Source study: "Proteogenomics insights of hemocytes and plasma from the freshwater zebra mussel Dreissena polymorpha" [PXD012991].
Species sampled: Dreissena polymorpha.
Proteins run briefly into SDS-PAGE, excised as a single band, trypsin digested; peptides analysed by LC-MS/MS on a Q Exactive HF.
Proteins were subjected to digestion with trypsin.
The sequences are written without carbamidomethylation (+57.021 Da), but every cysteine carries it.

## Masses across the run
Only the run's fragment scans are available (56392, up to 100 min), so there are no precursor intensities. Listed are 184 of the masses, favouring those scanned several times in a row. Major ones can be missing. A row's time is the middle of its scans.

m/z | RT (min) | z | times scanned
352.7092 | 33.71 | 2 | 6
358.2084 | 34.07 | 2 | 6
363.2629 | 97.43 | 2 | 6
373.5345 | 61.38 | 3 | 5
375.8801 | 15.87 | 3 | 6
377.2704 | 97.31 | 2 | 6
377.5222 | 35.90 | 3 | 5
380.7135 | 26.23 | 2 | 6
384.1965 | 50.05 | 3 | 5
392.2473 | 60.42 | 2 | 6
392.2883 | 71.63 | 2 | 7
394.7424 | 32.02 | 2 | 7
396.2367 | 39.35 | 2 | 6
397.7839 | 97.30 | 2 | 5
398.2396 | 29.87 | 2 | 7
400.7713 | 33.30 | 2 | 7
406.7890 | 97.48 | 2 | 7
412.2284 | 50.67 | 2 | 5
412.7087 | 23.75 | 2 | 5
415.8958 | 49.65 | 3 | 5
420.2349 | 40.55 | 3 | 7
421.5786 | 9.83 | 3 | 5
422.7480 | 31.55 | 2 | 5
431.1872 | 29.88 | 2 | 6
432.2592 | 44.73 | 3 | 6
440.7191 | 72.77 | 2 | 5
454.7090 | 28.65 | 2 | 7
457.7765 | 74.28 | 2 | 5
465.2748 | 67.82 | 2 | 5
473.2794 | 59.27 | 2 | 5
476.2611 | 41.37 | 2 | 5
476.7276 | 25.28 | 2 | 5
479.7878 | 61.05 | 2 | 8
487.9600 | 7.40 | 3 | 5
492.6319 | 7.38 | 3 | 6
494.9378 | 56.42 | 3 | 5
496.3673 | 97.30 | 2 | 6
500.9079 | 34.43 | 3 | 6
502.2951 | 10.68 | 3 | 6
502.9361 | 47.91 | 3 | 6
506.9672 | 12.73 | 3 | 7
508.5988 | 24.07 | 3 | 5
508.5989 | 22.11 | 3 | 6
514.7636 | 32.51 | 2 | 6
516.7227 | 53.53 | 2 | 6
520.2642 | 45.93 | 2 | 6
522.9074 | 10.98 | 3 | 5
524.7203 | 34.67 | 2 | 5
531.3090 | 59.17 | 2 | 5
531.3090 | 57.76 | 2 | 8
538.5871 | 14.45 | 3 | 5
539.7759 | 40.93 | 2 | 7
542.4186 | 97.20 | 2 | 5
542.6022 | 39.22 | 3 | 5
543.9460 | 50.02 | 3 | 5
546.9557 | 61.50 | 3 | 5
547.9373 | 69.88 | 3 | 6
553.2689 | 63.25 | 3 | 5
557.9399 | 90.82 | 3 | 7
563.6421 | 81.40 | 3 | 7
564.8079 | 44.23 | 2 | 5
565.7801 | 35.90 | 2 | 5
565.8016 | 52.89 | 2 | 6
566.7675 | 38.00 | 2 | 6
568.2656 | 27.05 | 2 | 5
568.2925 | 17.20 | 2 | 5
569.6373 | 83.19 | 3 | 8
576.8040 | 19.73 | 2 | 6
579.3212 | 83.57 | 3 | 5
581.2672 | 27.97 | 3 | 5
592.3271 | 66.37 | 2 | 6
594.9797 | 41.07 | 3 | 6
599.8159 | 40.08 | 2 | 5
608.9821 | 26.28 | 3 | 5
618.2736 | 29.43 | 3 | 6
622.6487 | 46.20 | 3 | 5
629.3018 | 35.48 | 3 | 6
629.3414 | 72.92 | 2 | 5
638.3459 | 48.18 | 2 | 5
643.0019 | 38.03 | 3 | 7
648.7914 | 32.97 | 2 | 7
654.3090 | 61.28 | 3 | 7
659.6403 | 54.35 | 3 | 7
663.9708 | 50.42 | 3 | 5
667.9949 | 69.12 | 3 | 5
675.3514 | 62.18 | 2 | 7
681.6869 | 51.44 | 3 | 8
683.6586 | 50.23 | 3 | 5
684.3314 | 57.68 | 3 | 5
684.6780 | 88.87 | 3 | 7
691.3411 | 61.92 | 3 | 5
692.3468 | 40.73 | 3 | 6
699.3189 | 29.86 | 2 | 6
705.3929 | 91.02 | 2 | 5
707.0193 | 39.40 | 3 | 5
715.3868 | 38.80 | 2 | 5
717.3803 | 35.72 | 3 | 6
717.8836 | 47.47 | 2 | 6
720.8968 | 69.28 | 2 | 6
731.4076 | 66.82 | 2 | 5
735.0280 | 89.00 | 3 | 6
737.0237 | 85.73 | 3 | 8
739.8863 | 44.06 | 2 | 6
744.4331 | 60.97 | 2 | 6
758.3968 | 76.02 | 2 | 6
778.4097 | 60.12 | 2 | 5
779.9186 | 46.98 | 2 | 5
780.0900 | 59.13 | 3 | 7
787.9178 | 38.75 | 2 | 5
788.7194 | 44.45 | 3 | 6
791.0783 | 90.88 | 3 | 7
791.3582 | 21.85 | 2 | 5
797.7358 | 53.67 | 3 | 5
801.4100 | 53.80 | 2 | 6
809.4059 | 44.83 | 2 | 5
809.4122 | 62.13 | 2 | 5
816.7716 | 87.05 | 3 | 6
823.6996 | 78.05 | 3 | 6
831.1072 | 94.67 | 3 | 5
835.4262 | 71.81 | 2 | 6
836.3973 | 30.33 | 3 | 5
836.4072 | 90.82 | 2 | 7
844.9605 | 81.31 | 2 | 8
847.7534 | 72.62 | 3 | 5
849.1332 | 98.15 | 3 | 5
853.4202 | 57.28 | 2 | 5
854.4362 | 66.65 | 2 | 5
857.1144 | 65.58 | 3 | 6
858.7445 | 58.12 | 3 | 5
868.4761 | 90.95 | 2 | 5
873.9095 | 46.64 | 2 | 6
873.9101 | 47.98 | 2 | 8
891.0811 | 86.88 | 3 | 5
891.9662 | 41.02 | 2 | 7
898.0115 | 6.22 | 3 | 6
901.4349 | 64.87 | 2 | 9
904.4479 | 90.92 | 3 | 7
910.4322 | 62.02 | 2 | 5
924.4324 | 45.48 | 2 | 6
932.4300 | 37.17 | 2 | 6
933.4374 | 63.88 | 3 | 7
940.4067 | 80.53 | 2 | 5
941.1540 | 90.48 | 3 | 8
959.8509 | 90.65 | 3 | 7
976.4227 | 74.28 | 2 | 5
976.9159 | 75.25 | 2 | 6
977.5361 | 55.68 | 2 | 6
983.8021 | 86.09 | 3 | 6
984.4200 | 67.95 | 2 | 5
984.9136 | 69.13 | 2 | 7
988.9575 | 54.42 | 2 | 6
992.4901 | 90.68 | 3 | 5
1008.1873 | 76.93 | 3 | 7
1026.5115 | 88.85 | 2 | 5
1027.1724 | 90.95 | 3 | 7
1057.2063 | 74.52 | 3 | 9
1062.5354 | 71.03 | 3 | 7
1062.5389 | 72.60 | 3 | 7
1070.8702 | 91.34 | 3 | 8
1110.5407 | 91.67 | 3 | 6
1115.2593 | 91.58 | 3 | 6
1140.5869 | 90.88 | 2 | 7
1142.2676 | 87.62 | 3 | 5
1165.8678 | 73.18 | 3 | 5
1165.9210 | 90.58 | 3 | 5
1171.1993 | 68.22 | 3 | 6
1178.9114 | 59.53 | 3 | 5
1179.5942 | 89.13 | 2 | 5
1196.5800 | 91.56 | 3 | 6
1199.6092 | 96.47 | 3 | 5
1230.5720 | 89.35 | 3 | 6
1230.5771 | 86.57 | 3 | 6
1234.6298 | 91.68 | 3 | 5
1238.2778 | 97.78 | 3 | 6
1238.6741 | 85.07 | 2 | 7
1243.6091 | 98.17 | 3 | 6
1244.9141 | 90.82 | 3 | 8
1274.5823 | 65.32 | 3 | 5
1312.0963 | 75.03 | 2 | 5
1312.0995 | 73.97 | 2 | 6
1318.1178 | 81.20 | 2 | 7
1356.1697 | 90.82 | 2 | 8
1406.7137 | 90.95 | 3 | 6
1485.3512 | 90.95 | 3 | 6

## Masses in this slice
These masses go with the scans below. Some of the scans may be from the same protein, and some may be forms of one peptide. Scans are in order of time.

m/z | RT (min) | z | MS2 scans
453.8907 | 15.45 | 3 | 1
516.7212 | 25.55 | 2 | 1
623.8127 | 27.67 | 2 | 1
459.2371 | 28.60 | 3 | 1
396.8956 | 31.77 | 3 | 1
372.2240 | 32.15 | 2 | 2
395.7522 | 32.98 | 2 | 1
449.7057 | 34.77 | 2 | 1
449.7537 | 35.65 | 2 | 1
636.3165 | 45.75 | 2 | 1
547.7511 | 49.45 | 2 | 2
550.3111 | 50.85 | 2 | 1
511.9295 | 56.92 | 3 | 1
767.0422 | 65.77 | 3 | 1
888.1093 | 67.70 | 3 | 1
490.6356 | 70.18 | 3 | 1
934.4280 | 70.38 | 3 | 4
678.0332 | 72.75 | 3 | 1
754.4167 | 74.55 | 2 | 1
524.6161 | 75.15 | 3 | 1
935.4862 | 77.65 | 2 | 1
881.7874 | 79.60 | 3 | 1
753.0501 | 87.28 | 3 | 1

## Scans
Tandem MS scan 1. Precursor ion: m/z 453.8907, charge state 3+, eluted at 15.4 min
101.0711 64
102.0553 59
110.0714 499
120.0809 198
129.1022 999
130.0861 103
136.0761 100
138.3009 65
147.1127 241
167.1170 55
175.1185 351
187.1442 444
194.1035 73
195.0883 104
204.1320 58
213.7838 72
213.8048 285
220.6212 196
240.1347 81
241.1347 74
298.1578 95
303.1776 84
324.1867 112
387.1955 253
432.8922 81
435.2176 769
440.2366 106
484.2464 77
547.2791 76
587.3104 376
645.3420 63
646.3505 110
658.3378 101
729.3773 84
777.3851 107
Peaks accounted for: 101.07 immonium Q; 102.06 immonium E; 110.07 immonium H; 120.08 immonium F; 175.12 y1; 194.10 b3(2+); 220.62 y3(2+); 303.18 y2; 387.20 b3; 440.24 y3; 484.25 b4; 587.31 y4; 658.34 y5; 729.38 y6
Hits:
- TREPM(+15.99)AAFHQR: 99%

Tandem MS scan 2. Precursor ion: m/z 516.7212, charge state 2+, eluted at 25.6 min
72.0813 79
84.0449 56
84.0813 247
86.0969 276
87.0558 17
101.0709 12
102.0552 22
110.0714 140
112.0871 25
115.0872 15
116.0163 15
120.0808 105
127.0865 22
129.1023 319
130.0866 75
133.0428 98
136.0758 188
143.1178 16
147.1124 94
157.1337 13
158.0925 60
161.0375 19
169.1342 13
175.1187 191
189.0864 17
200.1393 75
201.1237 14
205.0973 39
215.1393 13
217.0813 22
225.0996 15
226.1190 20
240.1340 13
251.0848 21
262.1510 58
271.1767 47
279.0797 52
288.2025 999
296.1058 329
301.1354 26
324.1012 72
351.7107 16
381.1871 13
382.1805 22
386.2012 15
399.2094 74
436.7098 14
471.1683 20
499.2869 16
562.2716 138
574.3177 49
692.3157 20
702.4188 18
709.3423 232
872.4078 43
Peaks accounted for: 110.07 immonium H; 112.09 immonium R-17; 120.08 immonium F; 133.04 a1; 136.08 immonium Y; 158.09 y1-17; 175.12 y1; 262.15 y2; 296.11 a2; 324.10 b2; 382.18 y3-17; 399.21 y3; 436.71 y6(2+); 471.17 b3; 562.27 y4; 692.32 y5-17; 709.34 y5; 872.41 y6
Hits:
- CYFYHSR: 99%

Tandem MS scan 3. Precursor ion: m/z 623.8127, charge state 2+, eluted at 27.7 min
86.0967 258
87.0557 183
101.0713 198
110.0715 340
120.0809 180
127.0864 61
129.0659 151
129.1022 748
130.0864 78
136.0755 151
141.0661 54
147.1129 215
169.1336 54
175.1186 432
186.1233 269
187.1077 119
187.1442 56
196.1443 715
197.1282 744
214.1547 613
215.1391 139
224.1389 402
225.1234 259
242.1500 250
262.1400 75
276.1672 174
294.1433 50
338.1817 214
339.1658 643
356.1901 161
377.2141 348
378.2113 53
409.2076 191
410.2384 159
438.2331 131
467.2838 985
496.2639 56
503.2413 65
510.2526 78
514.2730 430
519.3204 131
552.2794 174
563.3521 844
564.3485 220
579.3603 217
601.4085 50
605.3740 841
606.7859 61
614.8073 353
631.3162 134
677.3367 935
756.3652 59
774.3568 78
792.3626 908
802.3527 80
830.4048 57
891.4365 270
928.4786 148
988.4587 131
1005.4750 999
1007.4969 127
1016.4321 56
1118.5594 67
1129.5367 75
Peaks accounted for: 86.10 immonium L/I; 87.06 immonium N; 101.07 a1; 110.07 immonium H; 136.08 immonium Y; 175.12 y1; 214.15 a2; 224.14 b2-18; 225.12 b2-17; 242.15 b2; 276.17 y2; 338.18 b3-18; 356.19 b3; 377.21 y3; 438.23 b4-17; 496.26 y4-18; 503.24 y8(2+); 514.27 y4; 552.28 b5-18; 614.81 p-18(2+); 677.34 y5; 774.36 y6-18; 792.36 y6; 891.44 y7; 1005.48 y8; 1118.56 y9
Hits:
- QLNVDYHTTR: 99%

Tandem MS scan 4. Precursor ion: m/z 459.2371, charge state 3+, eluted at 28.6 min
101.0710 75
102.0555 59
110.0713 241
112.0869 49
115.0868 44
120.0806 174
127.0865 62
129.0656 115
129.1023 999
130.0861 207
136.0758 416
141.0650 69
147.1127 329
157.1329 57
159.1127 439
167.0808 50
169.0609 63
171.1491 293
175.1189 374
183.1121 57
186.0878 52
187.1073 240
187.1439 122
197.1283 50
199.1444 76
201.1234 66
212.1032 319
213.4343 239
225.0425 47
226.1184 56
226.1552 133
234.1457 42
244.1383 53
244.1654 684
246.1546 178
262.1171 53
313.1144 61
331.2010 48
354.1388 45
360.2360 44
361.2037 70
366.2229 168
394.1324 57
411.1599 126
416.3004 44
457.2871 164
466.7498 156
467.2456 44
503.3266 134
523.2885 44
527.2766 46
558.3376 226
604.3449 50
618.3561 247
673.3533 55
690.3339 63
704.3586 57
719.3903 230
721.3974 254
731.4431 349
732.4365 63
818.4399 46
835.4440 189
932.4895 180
Peaks accounted for: 112.09 immonium R-17; 129.10 y1-18; 130.09 y1-17; 136.08 immonium Y; 147.11 y1; 226.16 y2-18; 244.17 y2; 313.11 b3-18; 361.20 y6(2+); 457.29 y4; 466.75 y8(2+); 523.29 y9(2+); 558.34 y5; 721.40 y6; 835.44 y7; 932.49 y8
Hits:
- NDTIPNYTGRPK: 99%

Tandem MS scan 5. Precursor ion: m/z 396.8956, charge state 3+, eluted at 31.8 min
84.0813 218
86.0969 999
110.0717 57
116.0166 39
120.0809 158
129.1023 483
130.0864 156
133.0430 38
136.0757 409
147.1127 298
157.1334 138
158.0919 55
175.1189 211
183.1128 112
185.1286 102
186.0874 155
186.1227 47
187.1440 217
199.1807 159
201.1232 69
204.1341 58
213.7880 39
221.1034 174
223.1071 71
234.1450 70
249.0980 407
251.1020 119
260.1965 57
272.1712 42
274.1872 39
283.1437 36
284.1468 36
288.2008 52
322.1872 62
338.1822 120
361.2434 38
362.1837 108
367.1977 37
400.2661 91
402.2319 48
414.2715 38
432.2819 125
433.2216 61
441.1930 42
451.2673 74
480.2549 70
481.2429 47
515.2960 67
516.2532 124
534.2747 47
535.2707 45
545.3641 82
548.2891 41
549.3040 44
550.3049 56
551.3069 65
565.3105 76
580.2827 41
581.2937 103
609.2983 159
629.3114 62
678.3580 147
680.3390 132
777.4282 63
Peaks accounted for: 84.08 immonium K-17; 86.10 immonium L/I; 136.08 immonium Y; 158.09 y1-17; 175.12 y1; 199.18 a2; 272.17 y2; 400.27 y3; 515.30 y4; 678.36 y5; 777.43 y6
Hits:
- LIANVYDKPR: 99%

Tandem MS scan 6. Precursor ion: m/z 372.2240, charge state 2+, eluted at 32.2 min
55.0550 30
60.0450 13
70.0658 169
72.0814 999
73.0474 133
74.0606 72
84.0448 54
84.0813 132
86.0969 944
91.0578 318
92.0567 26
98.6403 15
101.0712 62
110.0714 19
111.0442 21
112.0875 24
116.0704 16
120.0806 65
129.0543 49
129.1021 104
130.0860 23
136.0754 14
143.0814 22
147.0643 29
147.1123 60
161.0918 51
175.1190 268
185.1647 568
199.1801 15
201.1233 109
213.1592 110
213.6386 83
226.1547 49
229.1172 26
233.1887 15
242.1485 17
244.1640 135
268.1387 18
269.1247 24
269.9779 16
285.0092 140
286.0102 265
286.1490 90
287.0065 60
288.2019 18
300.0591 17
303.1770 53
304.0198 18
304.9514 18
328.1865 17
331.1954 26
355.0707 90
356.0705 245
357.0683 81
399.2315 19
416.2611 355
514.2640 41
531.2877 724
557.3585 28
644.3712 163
Peaks accounted for: 72.08 immonium V; 86.10 immonium L/I; 112.09 immonium R-17; 175.12 y1; 185.16 a2; 201.12 internal-DL-28; 213.16 b2; 229.12 internal-DL; 242.15 internal-LGA; 286.15 y3-17; 303.18 y3; 328.19 b3; 399.23 y4-17; 416.26 y4; 514.26 y5-17; 531.29 y5
Hits:
- IVDLGAR: 15%
- LVDLGAR: 15%

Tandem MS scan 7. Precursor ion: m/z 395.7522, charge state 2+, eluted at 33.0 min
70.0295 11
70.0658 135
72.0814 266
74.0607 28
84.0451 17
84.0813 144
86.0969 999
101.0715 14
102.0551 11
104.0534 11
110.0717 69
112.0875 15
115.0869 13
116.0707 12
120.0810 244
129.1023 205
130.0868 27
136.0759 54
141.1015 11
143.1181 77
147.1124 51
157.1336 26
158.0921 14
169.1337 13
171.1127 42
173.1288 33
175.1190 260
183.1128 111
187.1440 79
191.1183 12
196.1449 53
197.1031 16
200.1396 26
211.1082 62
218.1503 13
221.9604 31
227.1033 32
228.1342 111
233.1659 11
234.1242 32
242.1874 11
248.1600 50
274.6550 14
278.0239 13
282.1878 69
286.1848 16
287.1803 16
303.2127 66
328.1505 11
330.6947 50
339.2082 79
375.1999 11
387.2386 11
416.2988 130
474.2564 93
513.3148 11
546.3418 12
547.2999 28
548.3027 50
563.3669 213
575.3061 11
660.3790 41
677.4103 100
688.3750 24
Peaks accounted for: none
Hits: no reliable match

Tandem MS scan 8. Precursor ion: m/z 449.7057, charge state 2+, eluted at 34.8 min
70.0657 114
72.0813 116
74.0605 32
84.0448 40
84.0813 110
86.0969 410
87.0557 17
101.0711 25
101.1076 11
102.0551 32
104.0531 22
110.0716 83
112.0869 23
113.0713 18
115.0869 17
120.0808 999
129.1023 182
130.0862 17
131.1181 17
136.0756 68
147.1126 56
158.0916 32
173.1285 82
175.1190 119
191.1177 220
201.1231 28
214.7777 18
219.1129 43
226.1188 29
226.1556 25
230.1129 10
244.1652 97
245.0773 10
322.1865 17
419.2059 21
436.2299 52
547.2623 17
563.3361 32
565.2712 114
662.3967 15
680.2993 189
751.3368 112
Peaks accounted for: 84.04 immonium E-18; 87.06 immonium N; 102.06 immonium E; 112.09 immonium R-17; 120.08 immonium F; 158.09 y1-17; 175.12 y1; 191.12 a2; 219.11 b2; 245.08 internal-DE; 322.19 y2; 419.21 y3-17; 436.23 y3; 547.26 y4-18; 565.27 y4; 680.30 y5; 751.34 y6
Hits:
- FADENFR: 99%

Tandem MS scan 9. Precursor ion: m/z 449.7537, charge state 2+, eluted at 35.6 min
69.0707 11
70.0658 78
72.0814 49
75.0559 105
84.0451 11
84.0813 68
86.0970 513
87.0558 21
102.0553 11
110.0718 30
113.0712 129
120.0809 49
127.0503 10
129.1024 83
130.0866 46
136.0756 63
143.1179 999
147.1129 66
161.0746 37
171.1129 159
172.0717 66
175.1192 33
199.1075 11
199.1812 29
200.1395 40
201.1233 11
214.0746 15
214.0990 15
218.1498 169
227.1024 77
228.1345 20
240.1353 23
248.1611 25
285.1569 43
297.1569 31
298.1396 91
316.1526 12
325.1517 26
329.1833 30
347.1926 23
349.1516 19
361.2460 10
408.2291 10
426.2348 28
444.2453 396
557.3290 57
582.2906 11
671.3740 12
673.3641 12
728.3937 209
Peaks accounted for: 70.07 immonium P; 84.05 immonium E-18; 84.08 immonium K-17; 86.10 immonium L/I; 87.06 immonium N; 102.06 immonium E; 129.10 y1-18; 130.09 y1-17; 143.12 a2; 147.11 y1; 171.11 b2; 172.07 internal-GN; 199.11 internal-PE-28; 200.14 a3; 201.12 y2-17; 218.15 y2; 227.10 internal-PE; 228.13 b3; 285.16 internal-IGN; 298.14 internal-PEA; 325.15 b4-17; 329.18 y3-18; 347.19 y3; 426.23 y4-18; 444.25 y4; 557.33 y5; 671.37 y6; 728.39 y7
Hits:
- GIGNLPEAK: 99%

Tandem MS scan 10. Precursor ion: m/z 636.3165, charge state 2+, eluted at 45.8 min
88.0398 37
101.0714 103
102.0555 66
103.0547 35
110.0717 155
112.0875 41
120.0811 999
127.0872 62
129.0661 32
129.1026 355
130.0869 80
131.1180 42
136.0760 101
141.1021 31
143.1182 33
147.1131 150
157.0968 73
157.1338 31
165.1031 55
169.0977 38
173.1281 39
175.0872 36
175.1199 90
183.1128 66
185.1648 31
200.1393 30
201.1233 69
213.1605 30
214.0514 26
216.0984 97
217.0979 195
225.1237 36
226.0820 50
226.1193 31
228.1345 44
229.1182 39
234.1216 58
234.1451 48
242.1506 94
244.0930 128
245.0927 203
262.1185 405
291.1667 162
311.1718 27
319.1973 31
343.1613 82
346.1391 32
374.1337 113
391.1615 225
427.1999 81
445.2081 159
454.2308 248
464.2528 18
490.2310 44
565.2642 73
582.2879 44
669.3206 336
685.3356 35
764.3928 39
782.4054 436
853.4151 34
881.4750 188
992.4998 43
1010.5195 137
Peaks accounted for: 101.07 immonium Q; 102.06 immonium E; 120.08 immonium F; 129.10 y1-18; 130.09 y1-17; 136.08 immonium Y; 147.11 y1; 173.13 internal-LS-28; 183.11 internal-LS-18; 185.16 internal-VL-28; 201.12 internal-LS; 213.16 internal-VL; 216.10 internal-SQ; 226.08 internal-NE-18; 229.12 internal-EV; 234.12 a2; 234.15 y2; 244.09 internal-NE; 245.09 b2-17; 262.12 b2; 291.17 y3; 343.16 internal-NEV; 374.13 b3-17; 391.16 b3; 454.23 y4; 490.23 b4; 565.26 y5-17; 582.29 y5; 669.32 y6; 764.39 y7-18; 782.41 y7; 881.48 y8; 992.50 y9-18; 1010.52 y9
Hits:
- FNEVLSQYGSK: 99%

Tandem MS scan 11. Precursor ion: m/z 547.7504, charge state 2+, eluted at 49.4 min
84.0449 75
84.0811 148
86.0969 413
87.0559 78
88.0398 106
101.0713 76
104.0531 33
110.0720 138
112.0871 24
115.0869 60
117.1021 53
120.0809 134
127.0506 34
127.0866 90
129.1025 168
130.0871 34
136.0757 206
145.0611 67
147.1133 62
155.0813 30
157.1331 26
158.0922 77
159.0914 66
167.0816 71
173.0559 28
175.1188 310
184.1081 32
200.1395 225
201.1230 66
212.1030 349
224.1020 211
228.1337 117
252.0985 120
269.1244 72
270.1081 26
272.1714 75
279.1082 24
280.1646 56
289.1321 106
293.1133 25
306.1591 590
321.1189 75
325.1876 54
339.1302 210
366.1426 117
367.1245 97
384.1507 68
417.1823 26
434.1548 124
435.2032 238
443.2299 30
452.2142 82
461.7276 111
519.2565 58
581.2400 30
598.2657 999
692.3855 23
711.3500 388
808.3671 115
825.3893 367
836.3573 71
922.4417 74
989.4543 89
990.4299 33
Peaks accounted for: 84.04 immonium E-18; 86.10 immonium L/I; 87.06 immonium N; 88.04 a1; 104.05 immonium M; 112.09 immonium R-17; 127.09 internal-GP-28; 136.08 immonium Y; 145.06 a2; 155.08 internal-GP; 158.09 y1-17; 173.06 b2; 175.12 y1; 184.11 internal-PN-28; 200.14 internal-NI-28; 212.10 internal-PN; 228.13 internal-NI; 252.10 b3-18; 269.12 internal-GPN; 270.11 b3; 289.13 y2-17; 293.11 internal-YE; 306.16 y2; 325.19 internal-PNI; 366.14 b4-18; 367.12 b4-17; 384.15 b4; 435.20 y3; 461.73 y7(2+); 581.24 y4-17; 598.27 y4; 711.35 y5; 808.37 y6-17; 825.39 y6; 922.44 y7
Hits:
- DGPNIYEMR: 99%

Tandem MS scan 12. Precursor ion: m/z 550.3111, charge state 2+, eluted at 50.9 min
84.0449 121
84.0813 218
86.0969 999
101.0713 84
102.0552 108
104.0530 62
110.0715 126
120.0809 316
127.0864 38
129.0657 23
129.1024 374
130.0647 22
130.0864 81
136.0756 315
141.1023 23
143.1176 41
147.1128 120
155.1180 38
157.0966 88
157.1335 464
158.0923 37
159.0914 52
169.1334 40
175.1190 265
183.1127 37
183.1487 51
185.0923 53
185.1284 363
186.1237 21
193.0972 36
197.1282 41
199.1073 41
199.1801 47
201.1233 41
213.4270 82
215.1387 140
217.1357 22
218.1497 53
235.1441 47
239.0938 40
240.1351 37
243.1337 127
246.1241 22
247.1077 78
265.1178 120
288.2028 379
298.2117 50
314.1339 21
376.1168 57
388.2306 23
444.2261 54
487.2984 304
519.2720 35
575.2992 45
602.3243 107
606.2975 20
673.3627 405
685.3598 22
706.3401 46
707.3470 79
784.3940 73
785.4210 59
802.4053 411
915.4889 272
Peaks accounted for: 84.04 immonium E-18; 86.10 immonium L/I; 102.06 immonium E; 157.13 a2; 158.09 y1-17; 175.12 y1; 185.13 b2; 215.14 internal-LE-28; 243.13 internal-LE; 298.21 b3; 388.23 y3; 487.30 y4; 602.32 y5; 673.36 y6; 784.39 y7-18; 802.41 y7; 915.49 y8
Hits:
- ALLEADVNVR: 99%

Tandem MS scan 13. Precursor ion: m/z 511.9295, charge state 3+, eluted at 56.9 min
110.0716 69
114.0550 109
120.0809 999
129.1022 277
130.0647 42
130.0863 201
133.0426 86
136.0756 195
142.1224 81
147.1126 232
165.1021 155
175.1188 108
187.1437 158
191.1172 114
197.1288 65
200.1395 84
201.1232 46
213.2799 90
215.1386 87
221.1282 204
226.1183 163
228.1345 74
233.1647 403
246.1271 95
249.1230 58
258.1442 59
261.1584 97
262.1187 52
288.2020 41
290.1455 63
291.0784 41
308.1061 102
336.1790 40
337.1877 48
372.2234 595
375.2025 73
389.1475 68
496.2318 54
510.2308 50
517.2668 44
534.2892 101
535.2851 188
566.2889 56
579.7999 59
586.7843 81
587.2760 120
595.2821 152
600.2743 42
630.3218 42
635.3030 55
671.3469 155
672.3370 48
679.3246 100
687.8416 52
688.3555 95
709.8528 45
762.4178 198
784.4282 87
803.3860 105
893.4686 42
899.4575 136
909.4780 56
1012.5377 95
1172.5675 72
Peaks accounted for: 110.07 immonium H; 120.08 immonium F; 129.10 y1-18; 130.09 y1-17; 133.04 immonium C(cam); 147.11 y1; 187.14 a2; 197.13 b2-18; 215.14 b2; 336.18 y6(2+); 389.15 internal-CLD; 517.27 y5-17; 534.29 y5; 586.78 y10(2+); 671.35 y6; 784.43 y7; 899.46 y8; 1012.54 y9; 1172.57 y10
Hits:
- ITFCLDIHNSSVK: 99%

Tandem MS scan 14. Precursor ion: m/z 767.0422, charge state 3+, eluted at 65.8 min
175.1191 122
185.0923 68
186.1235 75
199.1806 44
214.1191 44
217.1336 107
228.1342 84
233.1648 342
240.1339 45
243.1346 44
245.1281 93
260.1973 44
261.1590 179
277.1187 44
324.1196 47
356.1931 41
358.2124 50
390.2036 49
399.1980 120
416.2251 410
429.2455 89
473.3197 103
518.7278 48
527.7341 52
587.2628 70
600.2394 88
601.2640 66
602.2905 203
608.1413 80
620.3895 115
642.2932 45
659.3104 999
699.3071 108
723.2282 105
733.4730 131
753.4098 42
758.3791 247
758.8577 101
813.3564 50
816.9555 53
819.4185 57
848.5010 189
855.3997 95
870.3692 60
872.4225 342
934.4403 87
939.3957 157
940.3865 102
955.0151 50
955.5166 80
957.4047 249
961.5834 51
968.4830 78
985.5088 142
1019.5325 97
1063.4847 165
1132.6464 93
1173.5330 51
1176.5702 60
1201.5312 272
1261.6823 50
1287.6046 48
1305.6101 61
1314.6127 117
Peaks accounted for: 175.12 y1; 185.09 internal-SP; 186.12 internal-VN-28; 214.12 internal-VN; 217.13 internal-PF-28; 228.13 internal-LN; 233.16 internal-FL-28; 245.13 internal-PF; 261.16 internal-FL; 358.21 internal-PFL; 399.20 y4-17; 416.23 y4; 518.73 b10-18(2+); 527.73 b10(2+); 600.24 b5; 601.26 b11(2+); 602.29 y6; 659.31 y7; 699.31 b6; 758.38 y8; 813.36 b7; 855.40 y9-17; 870.37 b8; 872.42 y9; 939.40 b9-18; 940.39 b9-17; 957.40 b9; 968.48 y10-17; 985.51 y10; 1173.53 a11; 1201.53 b11; 1314.61 b12
Hits:
- FADEHVNGSPFLLNVGGEPSGR: 99%
Likely interfering peptide: QTEIEDNWMQLK, 2+, precursor 767.86. Ions: 260.20 y2; 819.42 y6; 934.44 y7; 1063.48 y8; 1176.57 y9; 1305.61 y10

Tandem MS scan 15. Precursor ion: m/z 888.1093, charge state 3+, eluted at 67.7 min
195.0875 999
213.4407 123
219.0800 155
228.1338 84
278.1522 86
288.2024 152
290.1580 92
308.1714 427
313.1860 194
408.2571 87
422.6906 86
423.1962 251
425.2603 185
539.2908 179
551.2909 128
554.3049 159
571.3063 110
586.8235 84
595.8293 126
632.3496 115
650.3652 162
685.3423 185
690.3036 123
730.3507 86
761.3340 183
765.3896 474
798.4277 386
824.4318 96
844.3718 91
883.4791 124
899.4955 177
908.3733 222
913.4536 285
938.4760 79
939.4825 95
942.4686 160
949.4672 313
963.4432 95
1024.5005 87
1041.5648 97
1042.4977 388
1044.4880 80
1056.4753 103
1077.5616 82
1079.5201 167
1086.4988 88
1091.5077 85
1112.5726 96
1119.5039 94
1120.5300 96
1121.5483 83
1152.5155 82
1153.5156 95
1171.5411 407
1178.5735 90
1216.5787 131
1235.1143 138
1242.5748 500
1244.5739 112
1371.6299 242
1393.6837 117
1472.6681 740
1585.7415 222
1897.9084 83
Peaks accounted for: 195.09 b2; 288.20 y2; 290.16 b3-18; 308.17 b3; 313.19 internal-PSK; 423.20 b4; 425.26 y3; 539.29 b10(2+); 551.29 b5; 554.30 y4; 586.82 b11-18(2+); 595.83 b11(2+); 632.35 b6-18; 650.37 b6; 685.34 y5; 765.39 b7; 798.43 y6; 913.45 y7; 949.47 b9; 1024.50 y8-18; 1042.50 y8; 1077.56 b10; 1153.52 y9-18; 1171.54 y9; 1242.57 y10; 1371.63 y11; 1472.67 y12; 1585.74 y13; 1897.91 y16
Hits:
- GHLDKVDPSKITEAEEDLMEHIR: 75%

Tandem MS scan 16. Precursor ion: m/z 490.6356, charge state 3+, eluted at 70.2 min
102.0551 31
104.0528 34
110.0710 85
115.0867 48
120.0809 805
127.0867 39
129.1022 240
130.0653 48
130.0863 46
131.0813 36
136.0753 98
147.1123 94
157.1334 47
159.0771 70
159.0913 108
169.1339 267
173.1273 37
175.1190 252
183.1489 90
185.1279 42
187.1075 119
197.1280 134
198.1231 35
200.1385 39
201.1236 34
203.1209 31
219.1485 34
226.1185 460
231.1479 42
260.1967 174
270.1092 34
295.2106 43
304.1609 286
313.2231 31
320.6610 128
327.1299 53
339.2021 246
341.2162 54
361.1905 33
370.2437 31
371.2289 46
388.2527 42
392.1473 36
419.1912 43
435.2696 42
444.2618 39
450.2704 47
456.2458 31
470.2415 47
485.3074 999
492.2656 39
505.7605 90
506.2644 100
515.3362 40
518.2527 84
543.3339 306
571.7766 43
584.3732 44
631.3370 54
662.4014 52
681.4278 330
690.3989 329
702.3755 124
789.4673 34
Peaks accounted for: 104.05 immonium M; 120.08 immonium F; 129.10 y1-18; 130.09 y1-17; 147.11 y1; 157.13 internal-AI-28; 169.13 internal-VP-28; 185.13 internal-AI; 197.13 internal-VP; 198.12 internal-PQ-28; 200.14 b2; 226.12 internal-PQ; 260.20 y2; 295.21 b3-18; 313.22 b3; 339.20 internal-PQL; 341.22 y6(2+); 370.24 y3-18; 371.23 y3-17; 388.25 y3; 444.26 b4; 485.31 y4; 515.34 a5; 543.33 b5; 584.37 y5; 662.40 b12(2+); 681.43 y6; 690.40 b6; 789.47 b7
Hits:
- KAIMVFVPVPQLK: 99%

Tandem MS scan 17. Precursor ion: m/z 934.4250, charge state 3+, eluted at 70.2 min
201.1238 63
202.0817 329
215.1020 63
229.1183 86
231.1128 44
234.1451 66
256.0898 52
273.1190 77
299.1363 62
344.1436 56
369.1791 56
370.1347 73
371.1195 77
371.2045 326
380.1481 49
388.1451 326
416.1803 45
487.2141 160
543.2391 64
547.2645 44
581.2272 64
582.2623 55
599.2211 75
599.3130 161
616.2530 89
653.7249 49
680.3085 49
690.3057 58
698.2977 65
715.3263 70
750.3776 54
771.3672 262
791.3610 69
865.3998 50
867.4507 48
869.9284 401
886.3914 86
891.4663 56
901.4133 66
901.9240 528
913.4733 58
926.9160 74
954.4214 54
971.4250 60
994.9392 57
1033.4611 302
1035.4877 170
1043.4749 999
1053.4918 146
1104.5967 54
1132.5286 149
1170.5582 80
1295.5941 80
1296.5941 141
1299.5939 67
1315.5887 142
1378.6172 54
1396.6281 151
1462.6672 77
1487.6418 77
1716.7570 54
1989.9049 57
Peaks accounted for: none
Hits: unidentified

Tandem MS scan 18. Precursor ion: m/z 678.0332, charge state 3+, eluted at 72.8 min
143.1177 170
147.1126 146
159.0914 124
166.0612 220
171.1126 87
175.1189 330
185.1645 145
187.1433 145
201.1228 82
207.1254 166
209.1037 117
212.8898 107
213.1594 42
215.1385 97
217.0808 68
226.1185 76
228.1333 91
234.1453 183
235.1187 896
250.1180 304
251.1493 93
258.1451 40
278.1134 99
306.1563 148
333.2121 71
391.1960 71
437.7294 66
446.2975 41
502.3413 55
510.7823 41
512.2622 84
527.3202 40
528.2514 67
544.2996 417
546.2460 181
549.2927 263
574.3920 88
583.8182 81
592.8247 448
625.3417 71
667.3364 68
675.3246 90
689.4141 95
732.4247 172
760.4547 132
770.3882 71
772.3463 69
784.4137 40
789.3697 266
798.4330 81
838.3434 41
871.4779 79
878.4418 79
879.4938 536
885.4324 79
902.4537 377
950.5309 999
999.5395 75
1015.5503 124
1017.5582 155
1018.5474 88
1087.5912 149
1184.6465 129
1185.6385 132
Peaks accounted for: 147.11 y1; 215.14 y4-17(2+); 234.15 y2; 250.12 a2; 278.11 b2; 333.21 y3; 391.20 b3; 446.30 y4; 512.26 internal-LHFN; 528.25 b4; 574.39 y5; 675.32 b5; 689.41 y6; 760.45 y7; 772.35 b6-17; 789.37 b6; 871.48 y8-17; 885.43 b7-17; 902.45 b7; 950.53 y16-18(2+); 999.54 y9-18; 1015.55 b8; 1017.56 y9
Hits:
- NYLHFNLIEQADKLVSK: 99%

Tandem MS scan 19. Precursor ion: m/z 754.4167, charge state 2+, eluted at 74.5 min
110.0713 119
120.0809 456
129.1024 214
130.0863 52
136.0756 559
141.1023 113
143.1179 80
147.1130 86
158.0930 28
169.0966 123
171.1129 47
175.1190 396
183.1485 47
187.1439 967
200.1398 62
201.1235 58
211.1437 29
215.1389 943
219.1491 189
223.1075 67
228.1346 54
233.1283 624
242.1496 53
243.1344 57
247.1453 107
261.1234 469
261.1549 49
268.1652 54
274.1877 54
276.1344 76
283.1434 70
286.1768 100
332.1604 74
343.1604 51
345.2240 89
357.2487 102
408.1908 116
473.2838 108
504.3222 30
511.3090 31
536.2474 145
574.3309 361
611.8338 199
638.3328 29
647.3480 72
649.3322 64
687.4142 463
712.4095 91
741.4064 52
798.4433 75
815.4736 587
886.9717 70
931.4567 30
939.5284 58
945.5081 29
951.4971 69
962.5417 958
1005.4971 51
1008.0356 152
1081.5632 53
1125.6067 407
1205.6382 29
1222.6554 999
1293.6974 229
Peaks accounted for: 120.08 immonium F; 136.08 immonium Y; 141.10 internal-AP-28; 143.12 internal-AV-28; 158.09 y1-17; 169.10 internal-AP; 171.11 internal-AV; 175.12 y1; 187.14 a2; 215.14 b2; 233.13 internal-PY-28; 242.15 internal-QL; 261.12 internal-PY; 268.17 b3-18; 274.19 y2; 276.13 internal-FQ; 286.18 b3; 332.16 internal-APY; 345.22 y3; 408.19 internal-PYF; 473.28 y4; 536.25 internal-PYFQ; 574.33 y5; 611.83 y10(2+); 647.35 y11(2+); 649.33 internal-PYFQL; 687.41 y6; 798.44 y7-17; 815.47 y7; 945.51 y8-17; 962.54 y8; 1125.61 y9; 1205.64 y10-17; 1222.66 y10; 1293.70 y11
Hits:
- TLAPYFQLTQAVR: 99%

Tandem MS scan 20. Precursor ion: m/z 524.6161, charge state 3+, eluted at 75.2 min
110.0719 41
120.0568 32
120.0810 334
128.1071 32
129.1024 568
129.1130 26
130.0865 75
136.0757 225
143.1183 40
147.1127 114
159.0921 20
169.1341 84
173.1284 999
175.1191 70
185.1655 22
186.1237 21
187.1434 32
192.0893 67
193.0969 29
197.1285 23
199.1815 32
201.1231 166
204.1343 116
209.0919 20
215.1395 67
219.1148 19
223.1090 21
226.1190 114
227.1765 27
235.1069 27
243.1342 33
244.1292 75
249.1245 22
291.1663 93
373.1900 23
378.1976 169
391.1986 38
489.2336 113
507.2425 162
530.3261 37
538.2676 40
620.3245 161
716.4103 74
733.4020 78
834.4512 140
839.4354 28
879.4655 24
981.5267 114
Peaks accounted for: 120.08 immonium F; 129.10 y1-18; 130.09 y1-17; 147.11 y1; 173.13 a2; 186.12 y2-18; 187.14 internal-TL-28; 197.13 internal-TL-18; 199.18 internal-LL-28; 201.12 b2; 204.13 y2; 215.14 internal-TL; 227.18 internal-LL; 243.13 internal-LE; 244.13 internal-DK; 249.12 internal-FT; 291.17 y3; 378.20 y4; 391.20 internal-FDK; 489.23 y5-18; 507.24 y5; 538.27 internal-FDKF; 620.32 y6; 733.40 y7; 834.45 y8; 839.44 b7; 981.53 y9
Hits:
- SLFDKFTLLESSGK: 99%

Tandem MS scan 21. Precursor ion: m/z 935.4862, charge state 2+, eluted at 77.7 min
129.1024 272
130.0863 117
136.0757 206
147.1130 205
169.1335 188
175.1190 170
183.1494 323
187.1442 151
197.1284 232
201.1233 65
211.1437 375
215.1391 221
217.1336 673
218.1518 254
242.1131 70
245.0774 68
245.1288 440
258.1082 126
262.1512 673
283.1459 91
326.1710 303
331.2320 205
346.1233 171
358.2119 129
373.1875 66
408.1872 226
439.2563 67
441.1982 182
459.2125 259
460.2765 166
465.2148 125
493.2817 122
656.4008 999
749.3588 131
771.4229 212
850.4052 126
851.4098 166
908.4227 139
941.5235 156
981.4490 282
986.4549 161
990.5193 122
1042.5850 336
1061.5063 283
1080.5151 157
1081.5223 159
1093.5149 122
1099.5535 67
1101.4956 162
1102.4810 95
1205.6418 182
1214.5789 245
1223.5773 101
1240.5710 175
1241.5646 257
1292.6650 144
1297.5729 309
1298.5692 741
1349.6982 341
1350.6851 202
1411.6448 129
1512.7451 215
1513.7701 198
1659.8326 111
Peaks accounted for: 129.10 y1-18; 130.09 y1-17; 136.08 immonium Y; 147.11 y1; 183.15 a2; 201.12 y2-17; 211.14 b2; 218.15 y2; 326.17 internal-IDP; 331.23 y3; 358.21 b3; 439.26 internal-PVEI; 441.20 internal-DPVE; 460.28 y4; 465.21 internal-PFYG; 656.40 y6; 771.42 y7; 941.52 y9; 986.45 b9; 1042.59 y10; 1081.52 b10-18; 1099.55 b10; 1205.64 y11; 1214.58 b11; 1292.67 y12; 1349.70 y13; 1512.75 y14; 1659.83 y15
Hits:
- IPFYGSYTGIDPVEIAK: 99%

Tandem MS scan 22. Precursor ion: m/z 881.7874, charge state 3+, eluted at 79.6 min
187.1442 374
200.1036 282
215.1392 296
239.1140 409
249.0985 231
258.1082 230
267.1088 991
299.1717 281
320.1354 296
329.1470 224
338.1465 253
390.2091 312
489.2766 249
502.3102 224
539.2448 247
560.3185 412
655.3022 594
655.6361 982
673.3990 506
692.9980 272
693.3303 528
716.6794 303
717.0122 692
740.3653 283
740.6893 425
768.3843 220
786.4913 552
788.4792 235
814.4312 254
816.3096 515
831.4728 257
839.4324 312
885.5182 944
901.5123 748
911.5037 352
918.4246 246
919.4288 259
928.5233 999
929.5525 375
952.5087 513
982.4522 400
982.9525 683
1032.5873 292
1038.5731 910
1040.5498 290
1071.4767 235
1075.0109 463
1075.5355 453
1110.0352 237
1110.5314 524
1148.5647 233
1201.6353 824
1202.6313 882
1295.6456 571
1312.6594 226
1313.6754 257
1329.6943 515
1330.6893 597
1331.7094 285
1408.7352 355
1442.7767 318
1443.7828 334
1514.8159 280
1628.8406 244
Peaks accounted for: 187.14 a2; 215.14 b2; 502.31 y4; 768.38 b7; 814.43 y7-17; 831.47 y7; 839.43 b8; 911.50 y8-17; 928.52 y8; 952.51 b9; 1295.65 b12; 1330.69 y11-18; 1408.74 b13
Hits:
- TLTSVHEAILDDLCFPSEIVGK(+43.01)R: 40%

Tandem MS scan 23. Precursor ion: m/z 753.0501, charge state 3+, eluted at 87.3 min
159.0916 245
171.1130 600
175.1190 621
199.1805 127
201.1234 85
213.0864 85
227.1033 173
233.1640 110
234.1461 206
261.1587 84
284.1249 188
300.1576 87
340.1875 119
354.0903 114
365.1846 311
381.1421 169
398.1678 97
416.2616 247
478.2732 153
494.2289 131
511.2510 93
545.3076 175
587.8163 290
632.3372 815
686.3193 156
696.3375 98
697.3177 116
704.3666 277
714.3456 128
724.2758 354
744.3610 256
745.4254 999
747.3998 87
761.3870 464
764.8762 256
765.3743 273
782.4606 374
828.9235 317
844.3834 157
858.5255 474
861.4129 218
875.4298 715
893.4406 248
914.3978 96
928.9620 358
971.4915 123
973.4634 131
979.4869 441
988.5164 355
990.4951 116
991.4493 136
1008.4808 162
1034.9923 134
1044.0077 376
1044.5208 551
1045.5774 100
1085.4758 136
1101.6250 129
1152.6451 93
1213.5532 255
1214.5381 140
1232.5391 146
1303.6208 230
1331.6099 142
Peaks accounted for: none
Hits: not identified
Seems to contain ions of: GFEEWLLSELQR, 2+, precursor 753.88. Ions: 175.12 y1; 416.26 y3; 545.31 y4; 632.34 y5; 745.43 y6; 875.43 b7

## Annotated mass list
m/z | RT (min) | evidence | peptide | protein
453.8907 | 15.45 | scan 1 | TREPM(+15.99)AAFHQR | 26S proteasome regulatory subunit RPN3 (A0A9D4BQ80)
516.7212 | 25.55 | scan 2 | CYFYHSR | 26S proteasome regulatory subunit RPN3 (A0A9D4BQ80)
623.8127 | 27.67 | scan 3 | QLNVDYHTTR | Integral membrane protein 2 (A0A9D4FZT3)
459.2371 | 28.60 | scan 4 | NDTIPNYTGRPK | Uncharacterized protein (A0A9D4FXA6)
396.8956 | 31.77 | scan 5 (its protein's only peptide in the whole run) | LIANVYDKPR | Uncharacterized protein (A0A9D3Y5I0) (rests on one peptide)
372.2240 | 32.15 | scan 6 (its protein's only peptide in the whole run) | IVDLGAR (only a guess) | Leucine-rich repeat-containing protein 9 (A0A9D4LAA3), if the peptide is right (rests on one peptide)
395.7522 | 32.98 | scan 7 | unknown | -
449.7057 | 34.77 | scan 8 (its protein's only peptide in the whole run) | FADENFR | Peptidyl-prolyl cis-trans isomerase (A0A9D4E601) (rests on one peptide)
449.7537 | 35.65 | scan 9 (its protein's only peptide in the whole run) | GIGNLPEAK | Uncharacterized protein (A0A9D4RIJ4) (rests on one peptide)
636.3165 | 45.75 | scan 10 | FNEVLSQYGSK | 26S proteasome regulatory subunit RPN3 (A0A9D4BQ80)
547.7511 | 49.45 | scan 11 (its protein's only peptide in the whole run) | DGPNIYEMR | Uncharacterized protein (A0A9D4N1T4) (rests on one peptide)
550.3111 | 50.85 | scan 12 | ALLEADVNVR | Signal recognition particle 54 kDa protein (A0A9D4QW16)
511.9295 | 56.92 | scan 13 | ITFCLDIHNSSVK | 26S proteasome regulatory subunit RPN3 (A0A9D4BQ80)
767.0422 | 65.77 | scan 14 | FADEHVNGSPFLLNVGGEPSGR | Filamin-A (A0A9D4RKE0)
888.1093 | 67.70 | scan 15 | GHLDKVDPSKITEAEEDLMEHIR (uncertain) | -
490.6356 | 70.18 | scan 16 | KAIMVFVPVPQLK | 40S ribosomal protein S7 (A0A9D3YB52)
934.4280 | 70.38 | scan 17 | unknown | -
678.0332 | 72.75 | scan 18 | NYLHFNLIEQADKLVSK | 26S proteasome regulatory subunit RPN3 (A0A9D4BQ80)
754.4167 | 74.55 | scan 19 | TLAPYFQLTQAVR | 26S proteasome regulatory subunit RPN3 (A0A9D4BQ80)
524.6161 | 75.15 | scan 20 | SLFDKFTLLESSGK | Uncharacterized protein (A0A9D4FXA6)
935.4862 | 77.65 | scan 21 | IPFYGSYTGIDPVEIAK | Signal recognition particle 54 kDa protein (A0A9D4QW16)
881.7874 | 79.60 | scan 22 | TLTSVHEAILDDLCFPSEIVGK(+43.01)R (only a guess) | 40S ribosomal protein S7 (A0A9D3YB52), if the peptide is right
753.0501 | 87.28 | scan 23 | unknown | -

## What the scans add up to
- Scans 1, 2, 10, 13, 18 and 19: 6 peptides of 26S proteasome regulatory subunit RPN3 (DPMN_078434, A0A9D4BQ80). These scans cover residues 203-209, 250-266, 349-361, 368-378 and 462-485 of its 527 residues.
- Scans 4 and 20: 2 peptides of Uncharacterized protein (DPMN_134400, A0A9D4FXA6). These scans cover residues 52-65 and 267-278 of its 408 residues.
- Scans 12 and 21: 2 peptides of Signal recognition particle 54 kDa protein (DPMN_087353, A0A9D4QW16). These scans cover residues 38-47 and 157-173 of its 509 residues.